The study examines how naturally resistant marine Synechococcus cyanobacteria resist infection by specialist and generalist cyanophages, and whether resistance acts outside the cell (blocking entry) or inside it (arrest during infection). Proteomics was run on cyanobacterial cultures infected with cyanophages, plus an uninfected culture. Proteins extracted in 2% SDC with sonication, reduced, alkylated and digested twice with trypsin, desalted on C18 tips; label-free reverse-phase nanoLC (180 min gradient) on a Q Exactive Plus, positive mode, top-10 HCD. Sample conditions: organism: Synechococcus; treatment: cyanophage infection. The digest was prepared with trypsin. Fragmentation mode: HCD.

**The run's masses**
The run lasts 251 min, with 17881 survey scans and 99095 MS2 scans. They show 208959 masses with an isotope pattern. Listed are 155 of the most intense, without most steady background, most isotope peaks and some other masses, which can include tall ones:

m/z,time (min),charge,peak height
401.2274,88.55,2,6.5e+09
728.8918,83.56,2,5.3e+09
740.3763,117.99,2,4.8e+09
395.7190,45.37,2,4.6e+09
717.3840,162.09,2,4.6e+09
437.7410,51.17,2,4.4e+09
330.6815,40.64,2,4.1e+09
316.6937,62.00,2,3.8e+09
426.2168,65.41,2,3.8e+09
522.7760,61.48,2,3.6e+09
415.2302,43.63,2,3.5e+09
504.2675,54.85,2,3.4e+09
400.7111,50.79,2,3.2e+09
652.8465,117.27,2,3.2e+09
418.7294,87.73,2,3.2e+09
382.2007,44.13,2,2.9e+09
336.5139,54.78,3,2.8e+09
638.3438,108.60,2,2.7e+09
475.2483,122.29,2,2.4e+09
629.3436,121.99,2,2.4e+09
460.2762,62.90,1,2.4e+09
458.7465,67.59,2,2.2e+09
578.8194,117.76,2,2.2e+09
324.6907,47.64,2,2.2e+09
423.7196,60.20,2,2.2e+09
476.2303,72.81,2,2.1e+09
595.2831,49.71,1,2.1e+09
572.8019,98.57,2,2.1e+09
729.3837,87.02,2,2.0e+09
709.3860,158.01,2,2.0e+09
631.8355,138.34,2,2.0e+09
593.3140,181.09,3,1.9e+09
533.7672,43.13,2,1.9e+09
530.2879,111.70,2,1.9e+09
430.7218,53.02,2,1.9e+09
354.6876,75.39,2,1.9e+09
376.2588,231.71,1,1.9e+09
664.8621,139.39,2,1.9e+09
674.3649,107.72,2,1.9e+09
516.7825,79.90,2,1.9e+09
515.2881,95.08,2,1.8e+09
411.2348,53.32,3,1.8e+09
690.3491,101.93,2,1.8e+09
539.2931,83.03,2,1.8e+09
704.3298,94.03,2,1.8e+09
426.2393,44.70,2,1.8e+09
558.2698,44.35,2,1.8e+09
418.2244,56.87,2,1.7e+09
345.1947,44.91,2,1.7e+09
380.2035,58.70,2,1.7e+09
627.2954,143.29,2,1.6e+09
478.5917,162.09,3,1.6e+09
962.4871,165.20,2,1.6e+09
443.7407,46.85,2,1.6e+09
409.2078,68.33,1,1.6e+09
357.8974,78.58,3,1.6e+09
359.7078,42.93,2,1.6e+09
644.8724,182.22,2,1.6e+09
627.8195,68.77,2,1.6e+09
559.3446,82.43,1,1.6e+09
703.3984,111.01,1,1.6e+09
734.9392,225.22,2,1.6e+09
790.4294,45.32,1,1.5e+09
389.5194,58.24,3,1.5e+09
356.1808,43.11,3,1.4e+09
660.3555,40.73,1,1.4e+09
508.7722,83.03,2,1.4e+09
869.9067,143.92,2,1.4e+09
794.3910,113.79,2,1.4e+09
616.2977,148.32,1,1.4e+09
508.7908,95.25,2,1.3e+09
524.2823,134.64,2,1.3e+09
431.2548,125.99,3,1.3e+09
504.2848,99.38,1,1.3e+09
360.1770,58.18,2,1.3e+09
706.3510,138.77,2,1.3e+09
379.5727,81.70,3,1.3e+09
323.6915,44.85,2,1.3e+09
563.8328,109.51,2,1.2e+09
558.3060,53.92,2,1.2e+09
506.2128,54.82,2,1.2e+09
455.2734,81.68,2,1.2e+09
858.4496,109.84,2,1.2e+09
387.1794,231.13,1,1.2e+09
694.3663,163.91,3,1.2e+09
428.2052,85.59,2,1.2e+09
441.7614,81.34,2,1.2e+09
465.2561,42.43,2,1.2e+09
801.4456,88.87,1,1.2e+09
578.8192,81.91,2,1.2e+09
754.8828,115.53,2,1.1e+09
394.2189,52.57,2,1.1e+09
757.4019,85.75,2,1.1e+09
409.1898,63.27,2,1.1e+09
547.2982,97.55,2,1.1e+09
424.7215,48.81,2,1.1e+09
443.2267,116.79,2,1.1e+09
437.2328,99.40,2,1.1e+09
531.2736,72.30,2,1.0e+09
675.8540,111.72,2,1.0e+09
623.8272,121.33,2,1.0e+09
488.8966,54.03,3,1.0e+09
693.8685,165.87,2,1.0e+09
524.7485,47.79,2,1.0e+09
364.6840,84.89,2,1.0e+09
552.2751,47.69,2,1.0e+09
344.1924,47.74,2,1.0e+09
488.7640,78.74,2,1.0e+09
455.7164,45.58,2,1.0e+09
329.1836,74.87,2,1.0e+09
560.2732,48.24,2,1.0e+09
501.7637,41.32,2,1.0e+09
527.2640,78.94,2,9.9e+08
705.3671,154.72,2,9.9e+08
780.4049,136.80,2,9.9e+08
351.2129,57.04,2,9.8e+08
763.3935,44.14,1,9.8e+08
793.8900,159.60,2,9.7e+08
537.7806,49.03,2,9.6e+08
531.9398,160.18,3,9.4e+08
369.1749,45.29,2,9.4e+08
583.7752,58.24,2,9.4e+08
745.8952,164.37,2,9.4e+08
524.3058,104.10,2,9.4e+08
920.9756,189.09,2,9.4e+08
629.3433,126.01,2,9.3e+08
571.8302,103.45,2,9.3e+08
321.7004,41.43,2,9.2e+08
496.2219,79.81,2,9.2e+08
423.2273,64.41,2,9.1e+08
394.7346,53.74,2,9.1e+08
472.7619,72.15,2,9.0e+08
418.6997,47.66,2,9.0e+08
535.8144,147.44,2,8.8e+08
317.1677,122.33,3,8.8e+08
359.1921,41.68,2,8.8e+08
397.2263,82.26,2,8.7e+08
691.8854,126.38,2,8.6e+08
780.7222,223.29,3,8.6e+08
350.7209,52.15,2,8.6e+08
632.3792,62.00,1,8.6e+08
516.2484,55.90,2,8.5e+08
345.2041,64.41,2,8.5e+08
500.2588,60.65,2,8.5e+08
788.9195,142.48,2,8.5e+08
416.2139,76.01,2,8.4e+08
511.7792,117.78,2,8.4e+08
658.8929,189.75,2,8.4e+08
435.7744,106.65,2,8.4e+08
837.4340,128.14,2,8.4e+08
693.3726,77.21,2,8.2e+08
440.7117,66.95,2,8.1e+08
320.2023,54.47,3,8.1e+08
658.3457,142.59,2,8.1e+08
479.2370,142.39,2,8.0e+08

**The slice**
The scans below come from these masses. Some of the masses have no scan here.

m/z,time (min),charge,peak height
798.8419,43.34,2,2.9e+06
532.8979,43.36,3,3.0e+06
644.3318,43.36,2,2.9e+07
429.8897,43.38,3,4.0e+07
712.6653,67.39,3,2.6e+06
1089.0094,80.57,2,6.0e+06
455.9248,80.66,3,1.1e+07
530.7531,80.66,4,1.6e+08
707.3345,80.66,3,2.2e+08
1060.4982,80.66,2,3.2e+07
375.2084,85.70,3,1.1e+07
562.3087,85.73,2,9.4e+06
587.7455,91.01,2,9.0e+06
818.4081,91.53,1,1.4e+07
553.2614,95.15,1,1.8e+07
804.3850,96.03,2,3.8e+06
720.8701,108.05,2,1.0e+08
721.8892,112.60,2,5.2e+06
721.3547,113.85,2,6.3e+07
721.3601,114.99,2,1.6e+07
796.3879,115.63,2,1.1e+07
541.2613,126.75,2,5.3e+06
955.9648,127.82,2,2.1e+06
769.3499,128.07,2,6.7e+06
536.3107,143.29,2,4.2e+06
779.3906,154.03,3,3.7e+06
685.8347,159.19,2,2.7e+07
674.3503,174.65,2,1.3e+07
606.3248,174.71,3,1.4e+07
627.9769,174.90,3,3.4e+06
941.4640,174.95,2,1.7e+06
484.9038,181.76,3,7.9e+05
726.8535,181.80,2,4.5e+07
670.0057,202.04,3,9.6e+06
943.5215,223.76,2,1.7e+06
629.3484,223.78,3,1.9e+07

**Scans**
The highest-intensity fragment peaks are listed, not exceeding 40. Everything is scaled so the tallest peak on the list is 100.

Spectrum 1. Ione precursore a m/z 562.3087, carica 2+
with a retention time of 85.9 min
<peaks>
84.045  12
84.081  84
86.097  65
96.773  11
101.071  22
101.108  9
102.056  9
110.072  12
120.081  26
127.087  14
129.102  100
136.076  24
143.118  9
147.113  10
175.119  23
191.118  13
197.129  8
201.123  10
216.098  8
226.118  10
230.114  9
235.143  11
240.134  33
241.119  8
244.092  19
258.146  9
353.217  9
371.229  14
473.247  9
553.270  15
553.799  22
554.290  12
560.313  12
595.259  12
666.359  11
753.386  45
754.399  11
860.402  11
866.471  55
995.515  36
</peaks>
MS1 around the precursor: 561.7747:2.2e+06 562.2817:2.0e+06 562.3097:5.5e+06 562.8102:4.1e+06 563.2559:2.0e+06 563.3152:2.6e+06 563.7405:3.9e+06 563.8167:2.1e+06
Peaks accounted for: 175.12 = y1, 553.27 = y4, 666.36 = y5, 753.39 = y6, 866.47 = y7, 995.52 = y8, 258.15 = b2, 371.23 = b3, 240.13 = b2-H2O, 241.12 = b2-NH3, 353.22 = b3-H2O, 101.11 = a1, 553.80 = precursor-NH3²⁺, 201.12 = internal-IS, 216.10 = internal-SQ, 84.05 = Imm-E-H2O, 84.08 = Imm-K-NH3, 86.10 = Imm-L/I, 101.07 = Imm-Q, 102.06 = Imm-E, 136.08 = Imm-Y
Proposed peptide: KEISLSQYR [0.99]

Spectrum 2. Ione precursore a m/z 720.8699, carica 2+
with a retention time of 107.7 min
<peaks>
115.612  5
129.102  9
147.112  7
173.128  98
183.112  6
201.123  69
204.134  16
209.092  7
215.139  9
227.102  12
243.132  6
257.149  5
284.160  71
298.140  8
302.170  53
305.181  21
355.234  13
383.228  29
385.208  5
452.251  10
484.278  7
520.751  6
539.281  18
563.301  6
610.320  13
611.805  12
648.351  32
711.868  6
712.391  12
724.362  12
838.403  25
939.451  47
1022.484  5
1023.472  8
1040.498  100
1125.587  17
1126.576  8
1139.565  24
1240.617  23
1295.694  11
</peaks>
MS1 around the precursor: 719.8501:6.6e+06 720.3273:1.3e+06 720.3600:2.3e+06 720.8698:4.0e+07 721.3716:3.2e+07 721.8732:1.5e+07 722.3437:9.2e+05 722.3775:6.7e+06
Peaks accounted for: 147.11 = y1, 204.13 = y2, 305.18 = y3, 452.25 = y4, 539.28 = y5, 610.32 = y6, 724.36 = y7, 838.40 = y8, 939.45 = y9, 1040.50 = y10, 520.75 = y10²⁺, 1139.57 = y11, 1240.62 = y12, 201.12 = b2, 302.17 = b3, 129.10 = y1-H2O, 1022.48 = y10-H2O, 1023.47 = y10-NH3, 611.81 = y12-H2O²⁺, 183.11 = b2-H2O, 284.16 = b3-H2O, 383.23 = b4-H2O, 484.28 = b5-H2O, 173.13 = a2, 711.87 = precursor-H2O²⁺, 215.14 = internal-LT
Proposed peptide: SLTVTTNNASFTGK [0.99]

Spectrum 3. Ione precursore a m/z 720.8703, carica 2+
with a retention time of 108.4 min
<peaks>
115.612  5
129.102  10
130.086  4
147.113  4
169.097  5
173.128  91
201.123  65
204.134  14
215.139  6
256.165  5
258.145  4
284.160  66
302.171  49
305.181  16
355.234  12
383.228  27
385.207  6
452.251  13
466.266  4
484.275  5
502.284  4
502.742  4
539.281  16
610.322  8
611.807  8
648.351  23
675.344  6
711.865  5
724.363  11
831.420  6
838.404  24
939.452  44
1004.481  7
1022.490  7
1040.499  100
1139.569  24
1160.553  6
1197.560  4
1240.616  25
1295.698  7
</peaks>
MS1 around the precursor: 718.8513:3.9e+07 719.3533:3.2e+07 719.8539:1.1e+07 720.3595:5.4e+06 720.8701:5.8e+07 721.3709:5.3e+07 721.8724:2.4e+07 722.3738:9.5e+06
The same precursor as scan 2. The peaks in common include scan 2's y5, y6, y7, y8, y9, y10, y11 and y12.
Peaks accounted for: 147.11 = y1, 204.13 = y2, 305.18 = y3, 452.25 = y4, 539.28 = y5, 610.32 = y6, 724.36 = y7, 838.40 = y8, 939.45 = y9, 1040.50 = y10, 1139.57 = y11, 1240.62 = y12, 201.12 = b2, 302.17 = b3, 502.28 = b5, 831.42 = b8, 129.10 = y1-H2O, 130.09 = y1-NH3, 1022.49 = y10-H2O, 611.81 = y12-H2O²⁺, 284.16 = b3-H2O, 383.23 = b4-H2O, 484.28 = b5-H2O, 173.13 = a2, 711.87 = precursor-H2O²⁺, 215.14 = internal-LT
Proposed peptide: SLTVTTNNASFTGK [0.99]

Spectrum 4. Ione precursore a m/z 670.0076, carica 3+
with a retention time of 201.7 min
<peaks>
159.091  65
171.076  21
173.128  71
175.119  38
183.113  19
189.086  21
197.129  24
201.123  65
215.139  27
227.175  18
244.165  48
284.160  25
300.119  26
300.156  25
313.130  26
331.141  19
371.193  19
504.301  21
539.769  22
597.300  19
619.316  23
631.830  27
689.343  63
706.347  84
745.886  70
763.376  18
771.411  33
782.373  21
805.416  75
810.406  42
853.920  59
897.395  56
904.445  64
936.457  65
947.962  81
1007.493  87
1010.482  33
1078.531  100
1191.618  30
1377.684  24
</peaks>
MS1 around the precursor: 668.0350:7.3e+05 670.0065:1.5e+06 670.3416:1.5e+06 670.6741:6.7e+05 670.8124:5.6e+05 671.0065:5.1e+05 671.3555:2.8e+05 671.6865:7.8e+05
Peaks accounted for: 175.12 = y1, 619.32 = y5, 706.35 = y6, 805.42 = y7, 936.46 = y8, 1007.49 = y9, 1078.53 = y10, 539.77 = y10²⁺, 1191.62 = y11, 631.83 = y12²⁺, 1377.68 = y13, 689.34 = y13²⁺, 745.89 = y14²⁺, 810.41 = y15²⁺, 853.92 = y16²⁺, 904.45 = y17²⁺, 947.96 = y18²⁺, 201.12 = b2, 183.11 = b2-H2O, 284.16 = b3-H2O, 371.19 = b4-H2O, 173.13 = a2, 171.08 = internal-ST-H2O, 189.09 = internal-ST, 300.16 = internal-IDA
Proposed peptide: ISTSEIDALAAMVSDSNKR [0.99]

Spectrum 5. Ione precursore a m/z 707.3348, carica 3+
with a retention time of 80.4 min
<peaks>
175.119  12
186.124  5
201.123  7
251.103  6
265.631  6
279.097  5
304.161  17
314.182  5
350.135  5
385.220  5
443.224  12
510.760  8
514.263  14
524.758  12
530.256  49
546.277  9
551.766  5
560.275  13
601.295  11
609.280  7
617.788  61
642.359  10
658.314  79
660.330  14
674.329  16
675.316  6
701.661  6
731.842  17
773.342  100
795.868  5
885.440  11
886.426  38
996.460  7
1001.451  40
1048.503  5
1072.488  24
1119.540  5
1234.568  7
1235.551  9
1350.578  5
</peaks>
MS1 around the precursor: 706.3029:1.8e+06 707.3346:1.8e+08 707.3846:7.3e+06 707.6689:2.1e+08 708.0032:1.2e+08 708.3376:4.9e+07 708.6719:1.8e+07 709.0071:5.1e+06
Peaks accounted for: 175.12 = y1, 304.16 = y2, 530.26 = y4, 265.63 = y4²⁺, 601.30 = y5, 658.31 = y6, 773.34 = y7, 886.43 = y8, 1001.45 = y9, 1072.49 = y10, 1235.55 = y11, 1350.58 = y12, 186.12 = b2, 314.18 = b3, 385.22 = b4, 514.26 = b5, 642.36 = b6, 885.44 = b8, 443.22 = b8²⁺, 1048.50 = b9, 524.76 = b9²⁺, 1119.54 = b10, 560.28 = b10²⁺, 1234.57 = b11, 617.79 = b11²⁺, 674.33 = b12²⁺, 731.84 = b13²⁺, 795.87 = b15²⁺, 551.77 = b10-NH3²⁺, 609.28 = b11-NH3²⁺, 701.66 = precursor-NH3³⁺, 251.10 = internal-DY-CO, 279.10 = internal-DY, 350.14 = internal-DYA
Proposed peptide: KGQAEKQDYADIDGAPEER [0.99]

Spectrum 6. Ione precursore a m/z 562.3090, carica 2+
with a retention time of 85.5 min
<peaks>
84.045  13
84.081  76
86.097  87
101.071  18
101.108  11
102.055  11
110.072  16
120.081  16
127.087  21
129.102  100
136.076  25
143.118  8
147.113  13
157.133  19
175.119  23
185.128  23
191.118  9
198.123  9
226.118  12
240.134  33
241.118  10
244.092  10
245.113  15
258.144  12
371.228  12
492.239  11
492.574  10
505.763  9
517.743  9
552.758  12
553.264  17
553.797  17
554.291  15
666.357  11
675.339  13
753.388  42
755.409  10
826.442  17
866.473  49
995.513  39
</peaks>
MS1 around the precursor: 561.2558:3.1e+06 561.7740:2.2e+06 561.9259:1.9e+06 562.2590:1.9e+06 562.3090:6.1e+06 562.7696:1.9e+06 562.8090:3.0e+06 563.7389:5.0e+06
The same precursor as scan 1 and at about the same time. The peaks in common include that scan's b2, b3, y1, y5, y6, y7 and y8.
Peaks accounted for: 175.12 = y1, 666.36 = y5, 753.39 = y6, 866.47 = y7, 995.51 = y8, 258.14 = b2, 371.23 = b3, 240.13 = b2-H2O, 241.12 = b2-NH3, 101.11 = a1, 553.80 = precursor-NH3²⁺, 84.05 = Imm-E-H2O, 84.08 = Imm-K-NH3, 86.10 = Imm-L/I, 101.07 = Imm-Q, 102.06 = Imm-E, 136.08 = Imm-Y
Proposed peptide: KEISLSQYR [0.99]

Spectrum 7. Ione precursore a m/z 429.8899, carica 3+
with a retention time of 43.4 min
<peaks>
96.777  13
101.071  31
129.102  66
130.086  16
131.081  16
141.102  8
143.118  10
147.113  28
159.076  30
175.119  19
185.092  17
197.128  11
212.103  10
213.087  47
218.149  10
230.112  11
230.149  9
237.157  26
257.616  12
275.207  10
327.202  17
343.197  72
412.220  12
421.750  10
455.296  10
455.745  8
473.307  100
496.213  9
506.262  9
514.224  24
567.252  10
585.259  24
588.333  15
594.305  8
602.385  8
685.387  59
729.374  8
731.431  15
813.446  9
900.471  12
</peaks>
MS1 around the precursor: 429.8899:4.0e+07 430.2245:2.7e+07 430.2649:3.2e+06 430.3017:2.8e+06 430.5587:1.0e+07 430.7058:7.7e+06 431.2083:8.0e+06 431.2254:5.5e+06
Peaks accounted for: 147.11 = y1, 275.21 = y2, 473.31 = y4, 237.16 = y4²⁺, 588.33 = y5, 685.39 = y6, 343.20 = y6²⁺, 813.45 = y8, 900.47 = y9, 159.08 = b2, 129.10 = y1-H2O, 130.09 = y1-NH3, 455.30 = y4-H2O, 506.26 = y10-NH3²⁺, 514.22 = b6-H2O, 585.26 = b7-H2O, 131.08 = a2, 185.09 = internal-PD-CO, 212.10 = internal-TQ-H2O, 213.09 = internal-PD, 230.11 = internal-TQ, 230.15 = internal-TK, 327.20 = internal-PTK, 101.07 = Imm-Q
Proposed peptide: TGTQSGAPDPTKK [0.99]

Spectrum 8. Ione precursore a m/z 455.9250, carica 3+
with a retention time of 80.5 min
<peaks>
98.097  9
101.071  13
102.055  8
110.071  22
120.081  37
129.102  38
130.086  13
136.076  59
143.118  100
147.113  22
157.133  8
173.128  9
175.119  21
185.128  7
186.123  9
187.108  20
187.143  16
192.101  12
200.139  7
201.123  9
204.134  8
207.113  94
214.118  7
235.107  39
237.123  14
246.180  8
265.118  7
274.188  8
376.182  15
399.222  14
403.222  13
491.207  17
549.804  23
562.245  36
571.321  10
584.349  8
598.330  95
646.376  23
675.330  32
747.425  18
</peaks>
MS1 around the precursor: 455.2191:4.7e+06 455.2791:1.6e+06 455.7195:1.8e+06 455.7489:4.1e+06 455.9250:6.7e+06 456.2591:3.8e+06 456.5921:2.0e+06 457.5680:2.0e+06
Peaks accounted for: 175.12 = y1, 549.80 = y10²⁺, 598.33 = y11²⁺, 399.22 = y11³⁺, 143.12 = a1, 101.07 = Imm-Q, 102.06 = Imm-E
Proposed peptide: [Carbamidomethyl]-LPGSERPLVGQR [0.35]

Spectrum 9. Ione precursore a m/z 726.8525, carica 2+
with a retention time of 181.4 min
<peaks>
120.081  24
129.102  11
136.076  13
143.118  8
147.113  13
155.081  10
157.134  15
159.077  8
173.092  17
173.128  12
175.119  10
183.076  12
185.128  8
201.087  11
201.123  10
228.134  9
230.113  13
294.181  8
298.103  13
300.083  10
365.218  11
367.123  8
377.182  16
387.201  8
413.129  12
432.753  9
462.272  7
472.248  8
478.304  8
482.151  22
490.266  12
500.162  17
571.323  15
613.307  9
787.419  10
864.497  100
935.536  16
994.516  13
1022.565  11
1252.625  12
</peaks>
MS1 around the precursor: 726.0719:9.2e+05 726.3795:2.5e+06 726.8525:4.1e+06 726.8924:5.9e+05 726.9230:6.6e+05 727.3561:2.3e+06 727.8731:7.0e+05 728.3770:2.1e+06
Peaks accounted for: 147.11 = y1, 294.18 = y2, 365.22 = y3, 478.30 = y4, 864.50 = y8, 432.75 = y8²⁺, 935.54 = y9, 1022.57 = y10, 1252.63 = y12, 201.09 = b2, 129.10 = y1-H2O, 183.08 = b2-H2O, 298.10 = b3-H2O, 413.13 = b4-H2O, 500.16 = b5-H2O, 173.09 = a2, 157.13 = internal-AL-CO, 159.08 = internal-SA, 185.13 = internal-AL, 387.20 = internal-APFA, 571.32 = internal-PFAALA, 120.08 = Imm-F
Proposed peptide: EADDSAPFAALAFK [0.99]

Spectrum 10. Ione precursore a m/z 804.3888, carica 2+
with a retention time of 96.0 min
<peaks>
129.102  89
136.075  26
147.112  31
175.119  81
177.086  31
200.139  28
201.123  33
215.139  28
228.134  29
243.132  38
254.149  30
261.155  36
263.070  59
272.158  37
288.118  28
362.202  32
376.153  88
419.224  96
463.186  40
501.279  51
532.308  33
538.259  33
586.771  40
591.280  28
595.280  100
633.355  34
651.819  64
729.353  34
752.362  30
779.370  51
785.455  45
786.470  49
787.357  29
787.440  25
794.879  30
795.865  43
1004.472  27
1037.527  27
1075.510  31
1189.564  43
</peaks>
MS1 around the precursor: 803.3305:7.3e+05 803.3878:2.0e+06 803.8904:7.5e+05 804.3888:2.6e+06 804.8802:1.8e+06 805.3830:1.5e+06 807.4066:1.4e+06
Peaks accounted for: 177.09 = y2, 263.07 = b2, 376.15 = b3, 463.19 = b4, 591.28 = b5, 1004.47 = b9, 1075.51 = b10, 538.26 = b10²⁺, 595.28 = b11²⁺, 651.82 = b12²⁺, 288.12 = y3-H2O, 586.77 = b11-NH3²⁺, 795.87 = precursor-NH3²⁺
Proposed peptide: M[Oxidation]DLSKPSTQANLESA [0.90]

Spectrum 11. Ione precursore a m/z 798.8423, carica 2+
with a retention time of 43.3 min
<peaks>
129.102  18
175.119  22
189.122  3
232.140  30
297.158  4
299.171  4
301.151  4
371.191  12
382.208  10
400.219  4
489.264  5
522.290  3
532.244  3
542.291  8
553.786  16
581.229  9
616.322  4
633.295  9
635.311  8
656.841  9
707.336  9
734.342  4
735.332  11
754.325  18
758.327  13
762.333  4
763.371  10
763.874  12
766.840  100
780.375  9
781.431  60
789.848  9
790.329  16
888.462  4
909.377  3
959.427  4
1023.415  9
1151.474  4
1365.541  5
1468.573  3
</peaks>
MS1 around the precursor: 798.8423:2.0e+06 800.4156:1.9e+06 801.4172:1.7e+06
Peaks accounted for: 175.12 = y1, 232.14 = y2, 532.24 = y5, 633.30 = y6, 762.33 = y7, 909.38 = y8, 1023.42 = y9, 1151.47 = y10, 1468.57 = y13, 1365.54 = b12, 297.16 = b3-H2O, 766.84 = precursor-CH4SO²⁺, 790.33 = precursor-NH3²⁺
Proposed peptide: KGEMQNM[Oxidation]ETGQDGR [0.99]

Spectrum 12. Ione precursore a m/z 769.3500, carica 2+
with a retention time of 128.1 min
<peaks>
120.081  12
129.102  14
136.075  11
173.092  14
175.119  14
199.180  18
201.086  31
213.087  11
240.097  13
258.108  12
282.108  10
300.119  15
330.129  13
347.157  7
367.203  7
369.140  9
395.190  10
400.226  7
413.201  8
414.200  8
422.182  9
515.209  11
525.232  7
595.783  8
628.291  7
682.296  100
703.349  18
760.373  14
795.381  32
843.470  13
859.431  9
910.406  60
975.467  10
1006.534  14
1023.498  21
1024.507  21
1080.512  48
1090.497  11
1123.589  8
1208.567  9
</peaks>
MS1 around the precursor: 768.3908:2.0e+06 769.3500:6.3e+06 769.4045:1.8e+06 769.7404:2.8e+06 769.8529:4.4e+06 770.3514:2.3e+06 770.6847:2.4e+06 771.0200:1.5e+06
Peaks accounted for: 175.12 = y1, 422.18 = y3, 682.30 = y5, 795.38 = y6, 910.41 = y7, 1023.50 = y8, 1080.51 = y9, 1208.57 = y10, 201.09 = b2, 330.13 = b3, 515.21 = b5, 628.29 = b6, 595.78 = y10-H2O²⁺, 173.09 = a2, 240.10 = internal-EQ-H2O, 258.11 = internal-EQ, 414.20 = internal-QGID, 136.08 = Imm-Y, 1024.51 = y8 13C
Proposed peptide: AEEQGIDLPYSC[Carbamidomethyl]R [0.99]

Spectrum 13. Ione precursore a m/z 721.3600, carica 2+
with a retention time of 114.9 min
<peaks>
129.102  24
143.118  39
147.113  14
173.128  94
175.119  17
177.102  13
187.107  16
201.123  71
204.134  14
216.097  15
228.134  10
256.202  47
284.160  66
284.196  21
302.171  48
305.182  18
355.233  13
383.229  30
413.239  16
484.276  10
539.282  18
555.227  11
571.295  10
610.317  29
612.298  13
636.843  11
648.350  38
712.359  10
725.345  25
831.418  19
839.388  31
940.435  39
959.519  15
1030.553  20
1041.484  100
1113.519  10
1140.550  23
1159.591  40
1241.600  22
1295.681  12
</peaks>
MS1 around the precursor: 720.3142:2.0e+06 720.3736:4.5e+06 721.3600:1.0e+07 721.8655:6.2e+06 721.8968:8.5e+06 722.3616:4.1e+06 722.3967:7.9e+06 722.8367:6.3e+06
Against scan 3, the neutral mass is about 0.98 Da heavier. Recurring here: scan 3's b2, b3, y1, y2, y3, y5 and y6. Moved by the same mass: that scan's y7 to 725.35, y8 to 839.39, y9 to 940.44, y10 to 1041.48, y11 to 1140.55.
Peaks accounted for: 147.11 = y1, 204.13 = y2, 305.18 = y3, 539.28 = y5, 610.32 = y6, 725.35 = y7, 839.39 = y8, 940.44 = y9, 1041.48 = y10, 1140.55 = y11, 1241.60 = y12, 201.12 = b2, 302.17 = b3, 129.10 = y1-H2O, 187.11 = y2-NH3, 612.30 = y12-H2O²⁺, 284.16 = b3-H2O, 383.23 = b4-H2O, 484.28 = b5-H2O, 173.13 = a2, 712.36 = precursor-H2O²⁺, 216.10 = internal-TN
Proposed peptide: SLTVTTNN[Deamidated]ASFTGK [0.95]

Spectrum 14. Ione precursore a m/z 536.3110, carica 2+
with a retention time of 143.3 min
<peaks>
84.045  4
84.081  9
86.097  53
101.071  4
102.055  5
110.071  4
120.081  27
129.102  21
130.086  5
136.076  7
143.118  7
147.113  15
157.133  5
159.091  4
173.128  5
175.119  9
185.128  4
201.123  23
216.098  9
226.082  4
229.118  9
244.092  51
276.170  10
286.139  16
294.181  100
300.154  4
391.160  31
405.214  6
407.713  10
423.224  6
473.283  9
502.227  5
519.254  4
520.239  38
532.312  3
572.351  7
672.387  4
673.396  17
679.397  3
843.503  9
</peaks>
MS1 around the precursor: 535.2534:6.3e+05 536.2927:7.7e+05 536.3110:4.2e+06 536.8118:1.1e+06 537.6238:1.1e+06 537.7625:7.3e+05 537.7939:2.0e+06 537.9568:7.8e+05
Peaks accounted for: 175.12 = y1, 473.28 = y4, 572.35 = y5, 673.40 = y6, 843.50 = y8, 229.12 = b2, 286.14 = b3, 201.12 = a2, 84.05 = Imm-Q-NH3, 86.10 = Imm-L/I, 101.07 = Imm-Q
Proposed peptide: DLGLTVGQIR [0.99]

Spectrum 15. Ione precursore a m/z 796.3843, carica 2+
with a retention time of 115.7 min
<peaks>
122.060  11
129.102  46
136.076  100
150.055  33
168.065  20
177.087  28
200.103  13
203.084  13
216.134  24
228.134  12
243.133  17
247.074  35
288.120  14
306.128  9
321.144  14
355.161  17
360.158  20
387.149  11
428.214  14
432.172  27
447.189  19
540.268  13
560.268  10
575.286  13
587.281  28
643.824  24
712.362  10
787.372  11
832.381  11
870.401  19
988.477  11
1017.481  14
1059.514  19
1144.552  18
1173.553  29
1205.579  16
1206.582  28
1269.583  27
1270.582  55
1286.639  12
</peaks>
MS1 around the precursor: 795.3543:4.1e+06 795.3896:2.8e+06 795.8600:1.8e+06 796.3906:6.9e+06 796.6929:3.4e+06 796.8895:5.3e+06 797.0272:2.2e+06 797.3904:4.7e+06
Against scan 10, this peptide measures about 16.01 Da lighter. Recurring here: that scan's y2. Shifted by that mass, divided by the ion's charge: that scan's b9 to 988.48, b10 to 1059.51, b11²⁺ to 587.28, b12²⁺ to 643.82.
Peaks accounted for: 177.09 = y2, 306.13 = y3, 1017.48 = y10, 247.07 = b2, 360.16 = b3, 447.19 = b4, 575.29 = b5, 988.48 = b9, 1059.51 = b10, 1173.55 = b11, 587.28 = b11²⁺, 1286.64 = b12, 643.82 = b12²⁺, 288.12 = y3-H2O, 787.37 = precursor-H2O²⁺, 428.21 = internal-ANLE
Proposed peptide: MDLSKPSTQANLESA [0.99]

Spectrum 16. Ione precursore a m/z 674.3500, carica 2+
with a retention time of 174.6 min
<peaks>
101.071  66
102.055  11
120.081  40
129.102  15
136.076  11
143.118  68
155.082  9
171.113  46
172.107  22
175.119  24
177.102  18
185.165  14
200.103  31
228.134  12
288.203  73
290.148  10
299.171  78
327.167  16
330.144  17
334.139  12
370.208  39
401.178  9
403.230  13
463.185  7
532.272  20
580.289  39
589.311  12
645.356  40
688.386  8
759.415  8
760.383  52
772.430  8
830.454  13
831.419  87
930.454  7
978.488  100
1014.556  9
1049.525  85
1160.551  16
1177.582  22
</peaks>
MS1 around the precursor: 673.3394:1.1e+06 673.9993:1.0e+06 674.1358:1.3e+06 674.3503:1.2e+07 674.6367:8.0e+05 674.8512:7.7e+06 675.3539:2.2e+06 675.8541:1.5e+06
Peaks accounted for: 175.12 = y1, 288.20 = y2, 403.23 = y3, 532.27 = y4, 645.36 = y5, 760.38 = y6, 831.42 = y7, 978.49 = y8, 1049.53 = y9, 1177.58 = y10, 171.11 = b2, 299.17 = b3, 370.21 = b4, 1160.55 = y10-NH3, 580.29 = y10-H2O²⁺, 143.12 = a2, 172.11 = internal-QA-CO, 200.10 = internal-QA, 228.13 = internal-VQ, 290.15 = internal-AFA, 334.14 = internal-FAD, 101.07 = Imm-Q, 102.06 = Imm-E, 120.08 = Imm-F
Proposed peptide: AVQAFADLEDLR [0.99]

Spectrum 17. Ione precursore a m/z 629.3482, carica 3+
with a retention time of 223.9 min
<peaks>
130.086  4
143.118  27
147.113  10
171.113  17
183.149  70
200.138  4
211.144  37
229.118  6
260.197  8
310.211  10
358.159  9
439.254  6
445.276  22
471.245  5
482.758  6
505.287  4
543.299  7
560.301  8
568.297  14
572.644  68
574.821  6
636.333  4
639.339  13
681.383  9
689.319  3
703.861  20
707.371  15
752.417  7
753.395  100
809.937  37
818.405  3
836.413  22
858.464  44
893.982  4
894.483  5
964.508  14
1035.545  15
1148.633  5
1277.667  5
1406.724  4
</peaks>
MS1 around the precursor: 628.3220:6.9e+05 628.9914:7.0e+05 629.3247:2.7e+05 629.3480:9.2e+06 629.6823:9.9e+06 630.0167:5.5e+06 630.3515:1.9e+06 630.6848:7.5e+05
Peaks accounted for: 147.11 = y1, 260.20 = y2, 445.28 = y4, 560.30 = y5, 707.37 = y6, 836.41 = y7, 964.51 = y8, 482.76 = y8²⁺, 1035.55 = y9, 1148.63 = y10, 574.82 = y10²⁺, 1277.67 = y11, 639.34 = y11²⁺, 1406.72 = y12, 703.86 = y12²⁺, 753.40 = y13²⁺, 809.94 = y14²⁺, 858.46 = y15²⁺, 572.64 = y15³⁺, 893.98 = y16²⁺, 171.11 = b2, 130.09 = y1-NH3, 818.41 = y7-H2O, 143.12 = a2, 183.15 = internal-PI-CO, 200.14 = internal-AK, 211.14 = internal-PI, 229.12 = internal-VE, 310.21 = internal-PIV, 358.16 = internal-VEE, 439.25 = internal-PIVE, 471.25 = internal-IVEE, 568.30 = internal-PIVEE, 681.38 = internal-PIVEEI, 894.48 = y16²⁺ 13C
Proposed peptide: VAPIVEEIAKEFDGQIK [0.99]

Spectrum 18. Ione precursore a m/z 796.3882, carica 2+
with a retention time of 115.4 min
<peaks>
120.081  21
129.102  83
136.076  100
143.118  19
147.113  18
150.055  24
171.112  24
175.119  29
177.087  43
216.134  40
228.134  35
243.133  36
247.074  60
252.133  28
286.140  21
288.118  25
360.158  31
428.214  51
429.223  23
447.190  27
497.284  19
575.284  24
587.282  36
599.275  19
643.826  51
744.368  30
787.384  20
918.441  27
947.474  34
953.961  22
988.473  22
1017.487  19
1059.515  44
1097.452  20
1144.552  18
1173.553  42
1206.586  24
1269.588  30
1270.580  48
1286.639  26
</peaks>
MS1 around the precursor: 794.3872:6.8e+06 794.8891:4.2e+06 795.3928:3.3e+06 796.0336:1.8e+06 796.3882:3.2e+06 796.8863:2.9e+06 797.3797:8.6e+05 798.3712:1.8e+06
The same precursor as scan 15 and at about the same time. Recurring here: scan 15's b9, b10, b11, b11²⁺, b12, b12²⁺, y2 and y10.
Peaks accounted for: 177.09 = y2, 1017.49 = y10, 247.07 = b2, 360.16 = b3, 447.19 = b4, 575.28 = b5, 988.47 = b9, 1059.52 = b10, 1173.55 = b11, 587.28 = b11²⁺, 1286.64 = b12, 643.83 = b12²⁺, 288.12 = y3-H2O, 787.38 = precursor-H2O²⁺, 286.14 = internal-PST, 428.21 = internal-ANLE, 599.28 = internal-PSTQAN
Proposed peptide: MDLSKPSTQANLESA [0.99]

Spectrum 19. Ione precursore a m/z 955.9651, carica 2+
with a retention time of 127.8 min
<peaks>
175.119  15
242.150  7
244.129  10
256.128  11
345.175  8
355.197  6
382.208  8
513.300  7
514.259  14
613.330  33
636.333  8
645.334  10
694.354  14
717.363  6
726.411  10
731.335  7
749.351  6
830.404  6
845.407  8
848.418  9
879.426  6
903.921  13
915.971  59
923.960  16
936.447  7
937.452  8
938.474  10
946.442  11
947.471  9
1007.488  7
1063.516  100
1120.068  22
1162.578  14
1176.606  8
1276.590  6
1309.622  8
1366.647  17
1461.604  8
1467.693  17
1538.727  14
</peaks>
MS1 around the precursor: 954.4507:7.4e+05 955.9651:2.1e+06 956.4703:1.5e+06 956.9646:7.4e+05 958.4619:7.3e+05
Peaks accounted for: 175.12 = y1, 636.33 = y6, 879.43 = y8, 1063.52 = y10, 1162.58 = y11, 1309.62 = y12, 1366.65 = y13, 1467.69 = y14, 1538.73 = y15, 749.35 = b8, 848.42 = b9, 256.13 = b3-H2O, 355.20 = b4-H2O, 731.34 = b8-H2O, 830.40 = b9-H2O, 345.18 = internal-SSVA
Proposed peptide: VSSVATGM[Oxidation]VPSGWSATTTR [0.99]

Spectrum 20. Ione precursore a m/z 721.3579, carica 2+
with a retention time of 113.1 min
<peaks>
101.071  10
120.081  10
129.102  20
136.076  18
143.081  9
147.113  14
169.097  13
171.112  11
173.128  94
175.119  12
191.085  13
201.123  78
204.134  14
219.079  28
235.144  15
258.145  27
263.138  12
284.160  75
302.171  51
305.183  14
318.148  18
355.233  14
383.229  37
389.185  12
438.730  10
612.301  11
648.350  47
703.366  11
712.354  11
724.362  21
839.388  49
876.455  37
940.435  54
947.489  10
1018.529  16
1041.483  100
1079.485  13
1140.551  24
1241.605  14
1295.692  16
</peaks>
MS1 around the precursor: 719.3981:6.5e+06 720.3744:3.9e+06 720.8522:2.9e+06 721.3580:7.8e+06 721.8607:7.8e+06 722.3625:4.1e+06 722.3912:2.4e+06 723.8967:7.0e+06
Same precursor as scan 13, but 2 min earlier. A modification may sit on another residue here, which would move the fragments between the two sites. Shared peaks include scan 13's y1, y2, y3, y8, y9, y10, y11 and y12.
Peaks accounted for: 147.11 = y1, 204.13 = y2, 305.18 = y3, 724.36 = y7, 839.39 = y8, 940.44 = y9, 1041.48 = y10, 1140.55 = y11, 1241.61 = y12, 201.12 = b2, 302.17 = b3, 129.10 = y1-H2O, 612.30 = y12-H2O²⁺, 284.16 = b3-H2O, 383.23 = b4-H2O, 173.13 = a2, 712.35 = precursor-H2O²⁺, 120.08 = Imm-F
Proposed peptide: SLTVTTN[Deamidated]NASFTGK [0.85]

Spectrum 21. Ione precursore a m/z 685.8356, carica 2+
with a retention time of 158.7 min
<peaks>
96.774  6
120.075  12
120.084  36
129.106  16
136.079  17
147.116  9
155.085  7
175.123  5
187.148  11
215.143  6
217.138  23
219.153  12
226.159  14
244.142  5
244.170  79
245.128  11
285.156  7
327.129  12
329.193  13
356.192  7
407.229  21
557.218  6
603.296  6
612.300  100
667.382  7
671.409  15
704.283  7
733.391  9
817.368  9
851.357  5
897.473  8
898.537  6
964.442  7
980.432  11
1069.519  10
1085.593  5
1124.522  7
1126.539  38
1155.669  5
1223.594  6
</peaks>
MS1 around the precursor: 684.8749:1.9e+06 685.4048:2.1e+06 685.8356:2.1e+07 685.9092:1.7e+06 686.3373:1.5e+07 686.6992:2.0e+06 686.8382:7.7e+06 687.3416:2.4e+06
Peaks accounted for: no ion series assigned
Proposed peptide: unassigned

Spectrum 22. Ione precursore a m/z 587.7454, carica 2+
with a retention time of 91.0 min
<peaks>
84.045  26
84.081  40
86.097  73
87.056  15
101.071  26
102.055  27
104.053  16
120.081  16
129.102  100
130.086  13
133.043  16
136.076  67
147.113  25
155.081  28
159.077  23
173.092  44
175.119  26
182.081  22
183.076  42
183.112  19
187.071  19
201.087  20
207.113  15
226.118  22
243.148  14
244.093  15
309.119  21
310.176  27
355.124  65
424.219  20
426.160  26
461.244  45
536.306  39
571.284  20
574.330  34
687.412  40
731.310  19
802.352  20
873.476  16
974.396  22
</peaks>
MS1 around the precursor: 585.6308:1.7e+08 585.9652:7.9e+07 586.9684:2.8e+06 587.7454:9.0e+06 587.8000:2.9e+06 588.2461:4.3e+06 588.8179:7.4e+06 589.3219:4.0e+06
Peaks accounted for: 182.08 = y1, 310.18 = y2, 424.22 = y3, 571.28 = y4, 731.31 = y5, 802.35 = y6, 974.40 = y8, 201.09 = b2, 183.08 = b2-H2O, 355.12 = b4-H2O, 426.16 = b5-H2O, 102.06 = a1, 173.09 = a2, 244.09 = internal-AGD, 84.05 = Imm-E-H2O, 84.08 = Imm-K-NH3, 87.06 = Imm-N, 120.08 = Imm-F, 133.04 = Imm-C(cam), 136.08 = Imm-Y
Proposed peptide: EAGDAC[Carbamidomethyl]FNKY [0.99]

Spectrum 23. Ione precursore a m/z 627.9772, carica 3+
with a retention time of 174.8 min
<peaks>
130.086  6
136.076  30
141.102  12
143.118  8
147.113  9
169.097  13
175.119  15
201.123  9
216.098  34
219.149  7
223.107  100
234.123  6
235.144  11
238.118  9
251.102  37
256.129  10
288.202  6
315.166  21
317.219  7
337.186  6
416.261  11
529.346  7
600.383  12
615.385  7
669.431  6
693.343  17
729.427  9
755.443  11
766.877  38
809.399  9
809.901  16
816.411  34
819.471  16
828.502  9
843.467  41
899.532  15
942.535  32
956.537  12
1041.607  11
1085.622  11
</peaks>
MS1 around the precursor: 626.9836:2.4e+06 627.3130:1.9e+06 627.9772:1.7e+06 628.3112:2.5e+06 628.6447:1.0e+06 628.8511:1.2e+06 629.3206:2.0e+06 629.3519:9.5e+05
Peaks accounted for: 147.11 = y1, 317.22 = y3, 819.47 = y8, 956.54 = y9, 693.34 = y13²⁺, 766.88 = y14²⁺, 816.41 = y15²⁺, 251.10 = b2, 130.09 = y1-NH3, 223.11 = a2, 136.08 = Imm-Y
Proposed peptide: SYVFNDAEHGANLFGLK [0.90]

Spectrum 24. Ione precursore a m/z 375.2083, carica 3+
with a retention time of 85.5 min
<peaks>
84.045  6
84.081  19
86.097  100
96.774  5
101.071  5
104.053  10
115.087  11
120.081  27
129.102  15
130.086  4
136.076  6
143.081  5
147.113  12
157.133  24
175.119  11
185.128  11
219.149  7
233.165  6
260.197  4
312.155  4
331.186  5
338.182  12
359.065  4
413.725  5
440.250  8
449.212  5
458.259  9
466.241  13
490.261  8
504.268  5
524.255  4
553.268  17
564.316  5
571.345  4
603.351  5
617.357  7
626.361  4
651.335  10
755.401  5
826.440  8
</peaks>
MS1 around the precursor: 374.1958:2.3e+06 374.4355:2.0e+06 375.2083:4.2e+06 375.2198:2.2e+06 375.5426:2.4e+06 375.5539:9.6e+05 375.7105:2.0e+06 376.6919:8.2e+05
Peaks accounted for: 175.12 = y1, 338.18 = y2, 466.24 = y3, 553.27 = y4, 458.26 = b4, 571.35 = b5, 449.21 = y3-NH3, 440.25 = b4-H2O, 84.05 = Imm-E-H2O, 84.08 = Imm-K-NH3, 86.10 = Imm-L/I, 101.07 = Imm-Q, 136.08 = Imm-Y
Proposed peptide: KEISLSQYR [0.99]

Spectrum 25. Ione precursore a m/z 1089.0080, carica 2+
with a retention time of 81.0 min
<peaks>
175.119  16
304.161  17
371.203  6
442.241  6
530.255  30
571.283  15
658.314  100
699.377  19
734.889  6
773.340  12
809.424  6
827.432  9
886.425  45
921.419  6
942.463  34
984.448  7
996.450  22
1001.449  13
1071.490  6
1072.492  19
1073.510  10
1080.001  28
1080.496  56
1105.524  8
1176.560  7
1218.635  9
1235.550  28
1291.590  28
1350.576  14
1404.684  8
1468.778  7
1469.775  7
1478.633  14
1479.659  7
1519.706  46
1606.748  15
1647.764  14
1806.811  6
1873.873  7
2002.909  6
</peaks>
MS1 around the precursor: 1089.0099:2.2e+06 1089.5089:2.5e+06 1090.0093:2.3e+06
Compared with scan 5, the neutral mass is about 57.02 Da heavier. The peaks in common include that scan's y4, y6, y7, y8, y9, y10, y11 and y12. Shifted by that mass: scan 5's b3 to 371.20, b4 to 442.24, b5 to 571.28, b6 to 699.38, b8 to 942.46.
Peaks accounted for: 175.12 = y1, 304.16 = y2, 530.26 = y4, 658.31 = y6, 773.34 = y7, 886.43 = y8, 1001.45 = y9, 1072.49 = y10, 1235.55 = y11, 1350.58 = y12, 1478.63 = y13, 1806.81 = y16, 996.45 = y18²⁺, 371.20 = b3, 442.24 = b4, 571.28 = b5, 699.38 = b6, 827.43 = b7, 942.46 = b8, 1105.52 = b9, 1176.56 = b10, 1291.59 = b11, 1404.68 = b12, 1519.71 = b13, 1647.76 = b15, 2002.91 = b18, 809.42 = b7-H2O, 1080.00 = precursor-H2O²⁺, 1080.50 = precursor-NH3²⁺
Proposed peptide: [Carbamidomethyl]-KGQAEKQDYADIDGAPEER [0.55]; or K[Carbamidomethyl]GQAEKQDYADIDGAPEER [0.20]
The fragments leave the site open.

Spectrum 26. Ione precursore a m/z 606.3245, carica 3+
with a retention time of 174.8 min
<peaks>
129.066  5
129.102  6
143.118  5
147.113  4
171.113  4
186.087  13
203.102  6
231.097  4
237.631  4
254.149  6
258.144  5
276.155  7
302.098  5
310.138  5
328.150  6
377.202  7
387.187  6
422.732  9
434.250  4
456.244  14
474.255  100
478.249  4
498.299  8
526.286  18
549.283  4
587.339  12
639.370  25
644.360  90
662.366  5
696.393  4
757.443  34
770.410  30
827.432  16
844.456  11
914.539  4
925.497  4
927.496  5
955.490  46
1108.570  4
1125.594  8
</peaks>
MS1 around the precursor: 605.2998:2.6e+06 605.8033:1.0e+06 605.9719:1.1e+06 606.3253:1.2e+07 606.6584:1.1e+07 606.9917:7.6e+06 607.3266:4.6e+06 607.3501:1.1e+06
Peaks accounted for: 147.11 = y1, 662.37 = y5, 258.14 = b3, 456.24 = b5, 129.10 = y1-H2O, 644.36 = y5-H2O, 696.39 = b14-H2O²⁺
Proposed peptide: SLGTPIEAVAQSVREMK at M+1 [0.30]

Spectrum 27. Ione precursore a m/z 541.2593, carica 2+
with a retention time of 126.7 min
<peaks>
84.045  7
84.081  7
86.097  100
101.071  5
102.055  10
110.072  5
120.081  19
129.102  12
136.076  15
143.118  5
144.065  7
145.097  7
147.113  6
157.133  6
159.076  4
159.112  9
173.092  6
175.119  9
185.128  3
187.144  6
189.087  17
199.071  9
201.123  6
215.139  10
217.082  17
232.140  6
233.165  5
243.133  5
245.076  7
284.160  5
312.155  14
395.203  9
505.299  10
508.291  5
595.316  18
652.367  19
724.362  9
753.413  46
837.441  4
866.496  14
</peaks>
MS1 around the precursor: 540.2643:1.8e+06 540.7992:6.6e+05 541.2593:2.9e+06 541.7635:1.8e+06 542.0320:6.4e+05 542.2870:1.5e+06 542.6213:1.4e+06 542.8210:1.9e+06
Peaks accounted for: 175.12 = y1, 232.14 = y2, 395.20 = y3, 508.29 = y4, 595.32 = y5, 724.36 = y6, 837.44 = y7, 245.08 = b2, 102.06 = a1, 217.08 = a2, 201.12 = internal-SL, 215.14 = internal-LE-CO, 243.13 = internal-LE, 84.05 = Imm-E-H2O, 86.10 = Imm-L/I, 136.08 = Imm-Y
Proposed peptide: EDLESLYGR [0.99]

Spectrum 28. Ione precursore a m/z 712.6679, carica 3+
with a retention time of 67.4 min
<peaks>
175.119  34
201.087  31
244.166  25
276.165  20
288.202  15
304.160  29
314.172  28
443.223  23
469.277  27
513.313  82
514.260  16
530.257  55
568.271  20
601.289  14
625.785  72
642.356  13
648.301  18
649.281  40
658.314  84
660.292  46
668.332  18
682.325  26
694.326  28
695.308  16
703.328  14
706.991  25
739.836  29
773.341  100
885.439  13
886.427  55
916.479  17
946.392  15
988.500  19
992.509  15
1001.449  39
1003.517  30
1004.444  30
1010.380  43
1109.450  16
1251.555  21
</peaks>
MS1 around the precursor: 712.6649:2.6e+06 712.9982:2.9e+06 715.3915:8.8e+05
Peaks accounted for: no ion series assigned
Proposed peptide: unassigned

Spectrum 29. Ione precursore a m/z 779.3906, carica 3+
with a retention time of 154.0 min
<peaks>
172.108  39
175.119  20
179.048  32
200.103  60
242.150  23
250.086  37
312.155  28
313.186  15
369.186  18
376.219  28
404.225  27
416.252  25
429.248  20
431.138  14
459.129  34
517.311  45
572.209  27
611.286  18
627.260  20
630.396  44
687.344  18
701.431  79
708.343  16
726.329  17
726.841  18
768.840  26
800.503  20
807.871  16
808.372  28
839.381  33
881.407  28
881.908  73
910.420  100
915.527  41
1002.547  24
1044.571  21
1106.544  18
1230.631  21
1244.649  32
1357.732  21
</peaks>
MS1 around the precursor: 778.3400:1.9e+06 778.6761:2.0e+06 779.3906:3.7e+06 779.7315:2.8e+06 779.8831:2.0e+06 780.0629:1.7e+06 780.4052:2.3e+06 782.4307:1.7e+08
Peaks accounted for: 175.12 = y1, 404.23 = y3, 517.31 = y4, 630.40 = y5, 701.43 = y6, 800.50 = y7, 915.53 = y8, 1044.57 = y9, 1230.63 = y11, 369.19 = b3, 708.34 = b7, 839.38 = b8, 910.42 = b9, 1106.54 = b11, 611.29 = b12²⁺, 768.84 = b15²⁺, 242.15 = internal-IQ, 312.16 = internal-PVD, 431.14 = internal-DAED, 627.26 = internal-PVDAED
Proposed peptide: RPDPQGGMAPVDAEDVALIQTR [0.99]

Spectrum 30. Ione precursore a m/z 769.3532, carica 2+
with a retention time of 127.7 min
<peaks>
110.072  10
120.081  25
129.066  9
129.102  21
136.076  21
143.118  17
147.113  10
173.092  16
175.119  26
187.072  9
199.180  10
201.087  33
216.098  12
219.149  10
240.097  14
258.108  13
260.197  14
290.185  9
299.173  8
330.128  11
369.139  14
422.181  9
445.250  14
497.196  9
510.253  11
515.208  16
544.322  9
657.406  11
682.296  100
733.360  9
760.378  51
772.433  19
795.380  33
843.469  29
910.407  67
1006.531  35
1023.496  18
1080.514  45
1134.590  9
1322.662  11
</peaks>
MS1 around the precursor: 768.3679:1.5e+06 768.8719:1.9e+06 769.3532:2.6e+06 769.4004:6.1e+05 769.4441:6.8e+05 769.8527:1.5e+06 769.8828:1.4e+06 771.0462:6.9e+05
Same precursor as scan 12 and at about the same time. Shared peaks include that scan's b5, y1, y3, y5, y6, y7, y8 and y9.
Peaks accounted for: 175.12 = y1, 422.18 = y3, 682.30 = y5, 795.38 = y6, 910.41 = y7, 1023.50 = y8, 1080.51 = y9, 201.09 = b2, 330.13 = b3, 515.21 = b5, 497.20 = b5-H2O, 173.09 = a2, 240.10 = internal-EQ-H2O, 258.11 = internal-EQ, 299.17 = internal-QGI, 136.08 = Imm-Y
Proposed peptide: AEEQGIDLPYSC[Carbamidomethyl]R [0.99]

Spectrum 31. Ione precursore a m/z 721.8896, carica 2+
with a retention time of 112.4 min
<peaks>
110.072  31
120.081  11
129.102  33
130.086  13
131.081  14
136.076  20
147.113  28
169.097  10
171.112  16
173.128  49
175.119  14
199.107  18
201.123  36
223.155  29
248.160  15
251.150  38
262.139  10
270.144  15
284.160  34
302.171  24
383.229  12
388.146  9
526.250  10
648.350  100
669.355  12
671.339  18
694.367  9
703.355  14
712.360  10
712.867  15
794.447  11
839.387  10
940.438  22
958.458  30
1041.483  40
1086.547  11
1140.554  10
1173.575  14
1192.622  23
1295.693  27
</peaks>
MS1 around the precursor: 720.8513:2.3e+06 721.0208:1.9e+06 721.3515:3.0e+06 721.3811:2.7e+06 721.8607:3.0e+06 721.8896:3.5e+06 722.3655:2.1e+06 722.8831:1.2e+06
Peaks accounted for: 147.11 = y1, 262.14 = y2, 1192.62 = y11, 251.15 = b2, 129.10 = y1-H2O, 130.09 = y1-NH3, 223.16 = a2, 712.87 = precursor-H2O²⁺, 110.07 = Imm-H, 136.08 = Imm-Y
Proposed peptide: HLGYVAQEVAIDK [0.90]

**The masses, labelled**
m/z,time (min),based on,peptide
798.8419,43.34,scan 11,KGEMQNM[Oxidation]ETGQDGR
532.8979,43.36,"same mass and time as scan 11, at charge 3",KGEMQNM[Oxidation]ETGQDGR
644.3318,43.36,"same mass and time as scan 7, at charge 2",TGTQSGAPDPTKK
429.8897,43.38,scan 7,TGTQSGAPDPTKK
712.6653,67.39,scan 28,unknown
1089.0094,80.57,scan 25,[Carbamidomethyl]-KGQAEKQDYADIDGAPEER (uncertain)
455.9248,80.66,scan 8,[Carbamidomethyl]-LPGSERPLVGQR (only a guess)
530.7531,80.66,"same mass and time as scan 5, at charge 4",KGQAEKQDYADIDGAPEER
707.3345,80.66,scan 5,KGQAEKQDYADIDGAPEER
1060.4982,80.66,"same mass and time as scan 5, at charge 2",KGQAEKQDYADIDGAPEER
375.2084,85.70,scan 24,KEISLSQYR
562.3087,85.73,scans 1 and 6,KEISLSQYR
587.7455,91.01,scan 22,EAGDAC[Carbamidomethyl]FNKY
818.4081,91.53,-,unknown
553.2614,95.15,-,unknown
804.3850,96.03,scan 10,M[Oxidation]DLSKPSTQANLESA
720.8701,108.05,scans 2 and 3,SLTVTTNNASFTGK
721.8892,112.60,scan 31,HLGYVAQEVAIDK
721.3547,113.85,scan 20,SLTVTTN[Deamidated]NASFTGK
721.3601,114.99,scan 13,SLTVTTNN[Deamidated]ASFTGK
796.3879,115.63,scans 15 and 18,MDLSKPSTQANLESA
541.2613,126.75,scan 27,EDLESLYGR
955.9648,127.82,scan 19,VSSVATGM[Oxidation]VPSGWSATTTR
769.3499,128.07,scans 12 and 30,AEEQGIDLPYSC[Carbamidomethyl]R
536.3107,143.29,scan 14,DLGLTVGQIR
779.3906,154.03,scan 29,RPDPQGGMAPVDAEDVALIQTR
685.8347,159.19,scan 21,unknown
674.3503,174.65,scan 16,AVQAFADLEDLR
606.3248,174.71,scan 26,SLGTPIEAVAQSVREMK at M+1 (only a guess)
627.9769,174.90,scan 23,SYVFNDAEHGANLFGLK
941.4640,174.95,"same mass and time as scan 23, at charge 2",SYVFNDAEHGANLFGLK
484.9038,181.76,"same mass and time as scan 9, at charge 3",EADDSAPFAALAFK
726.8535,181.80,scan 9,EADDSAPFAALAFK
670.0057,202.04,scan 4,ISTSEIDALAAMVSDSNKR
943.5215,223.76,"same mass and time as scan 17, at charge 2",VAPIVEEIAKEFDGQIK
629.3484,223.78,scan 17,VAPIVEEIAKEFDGQIK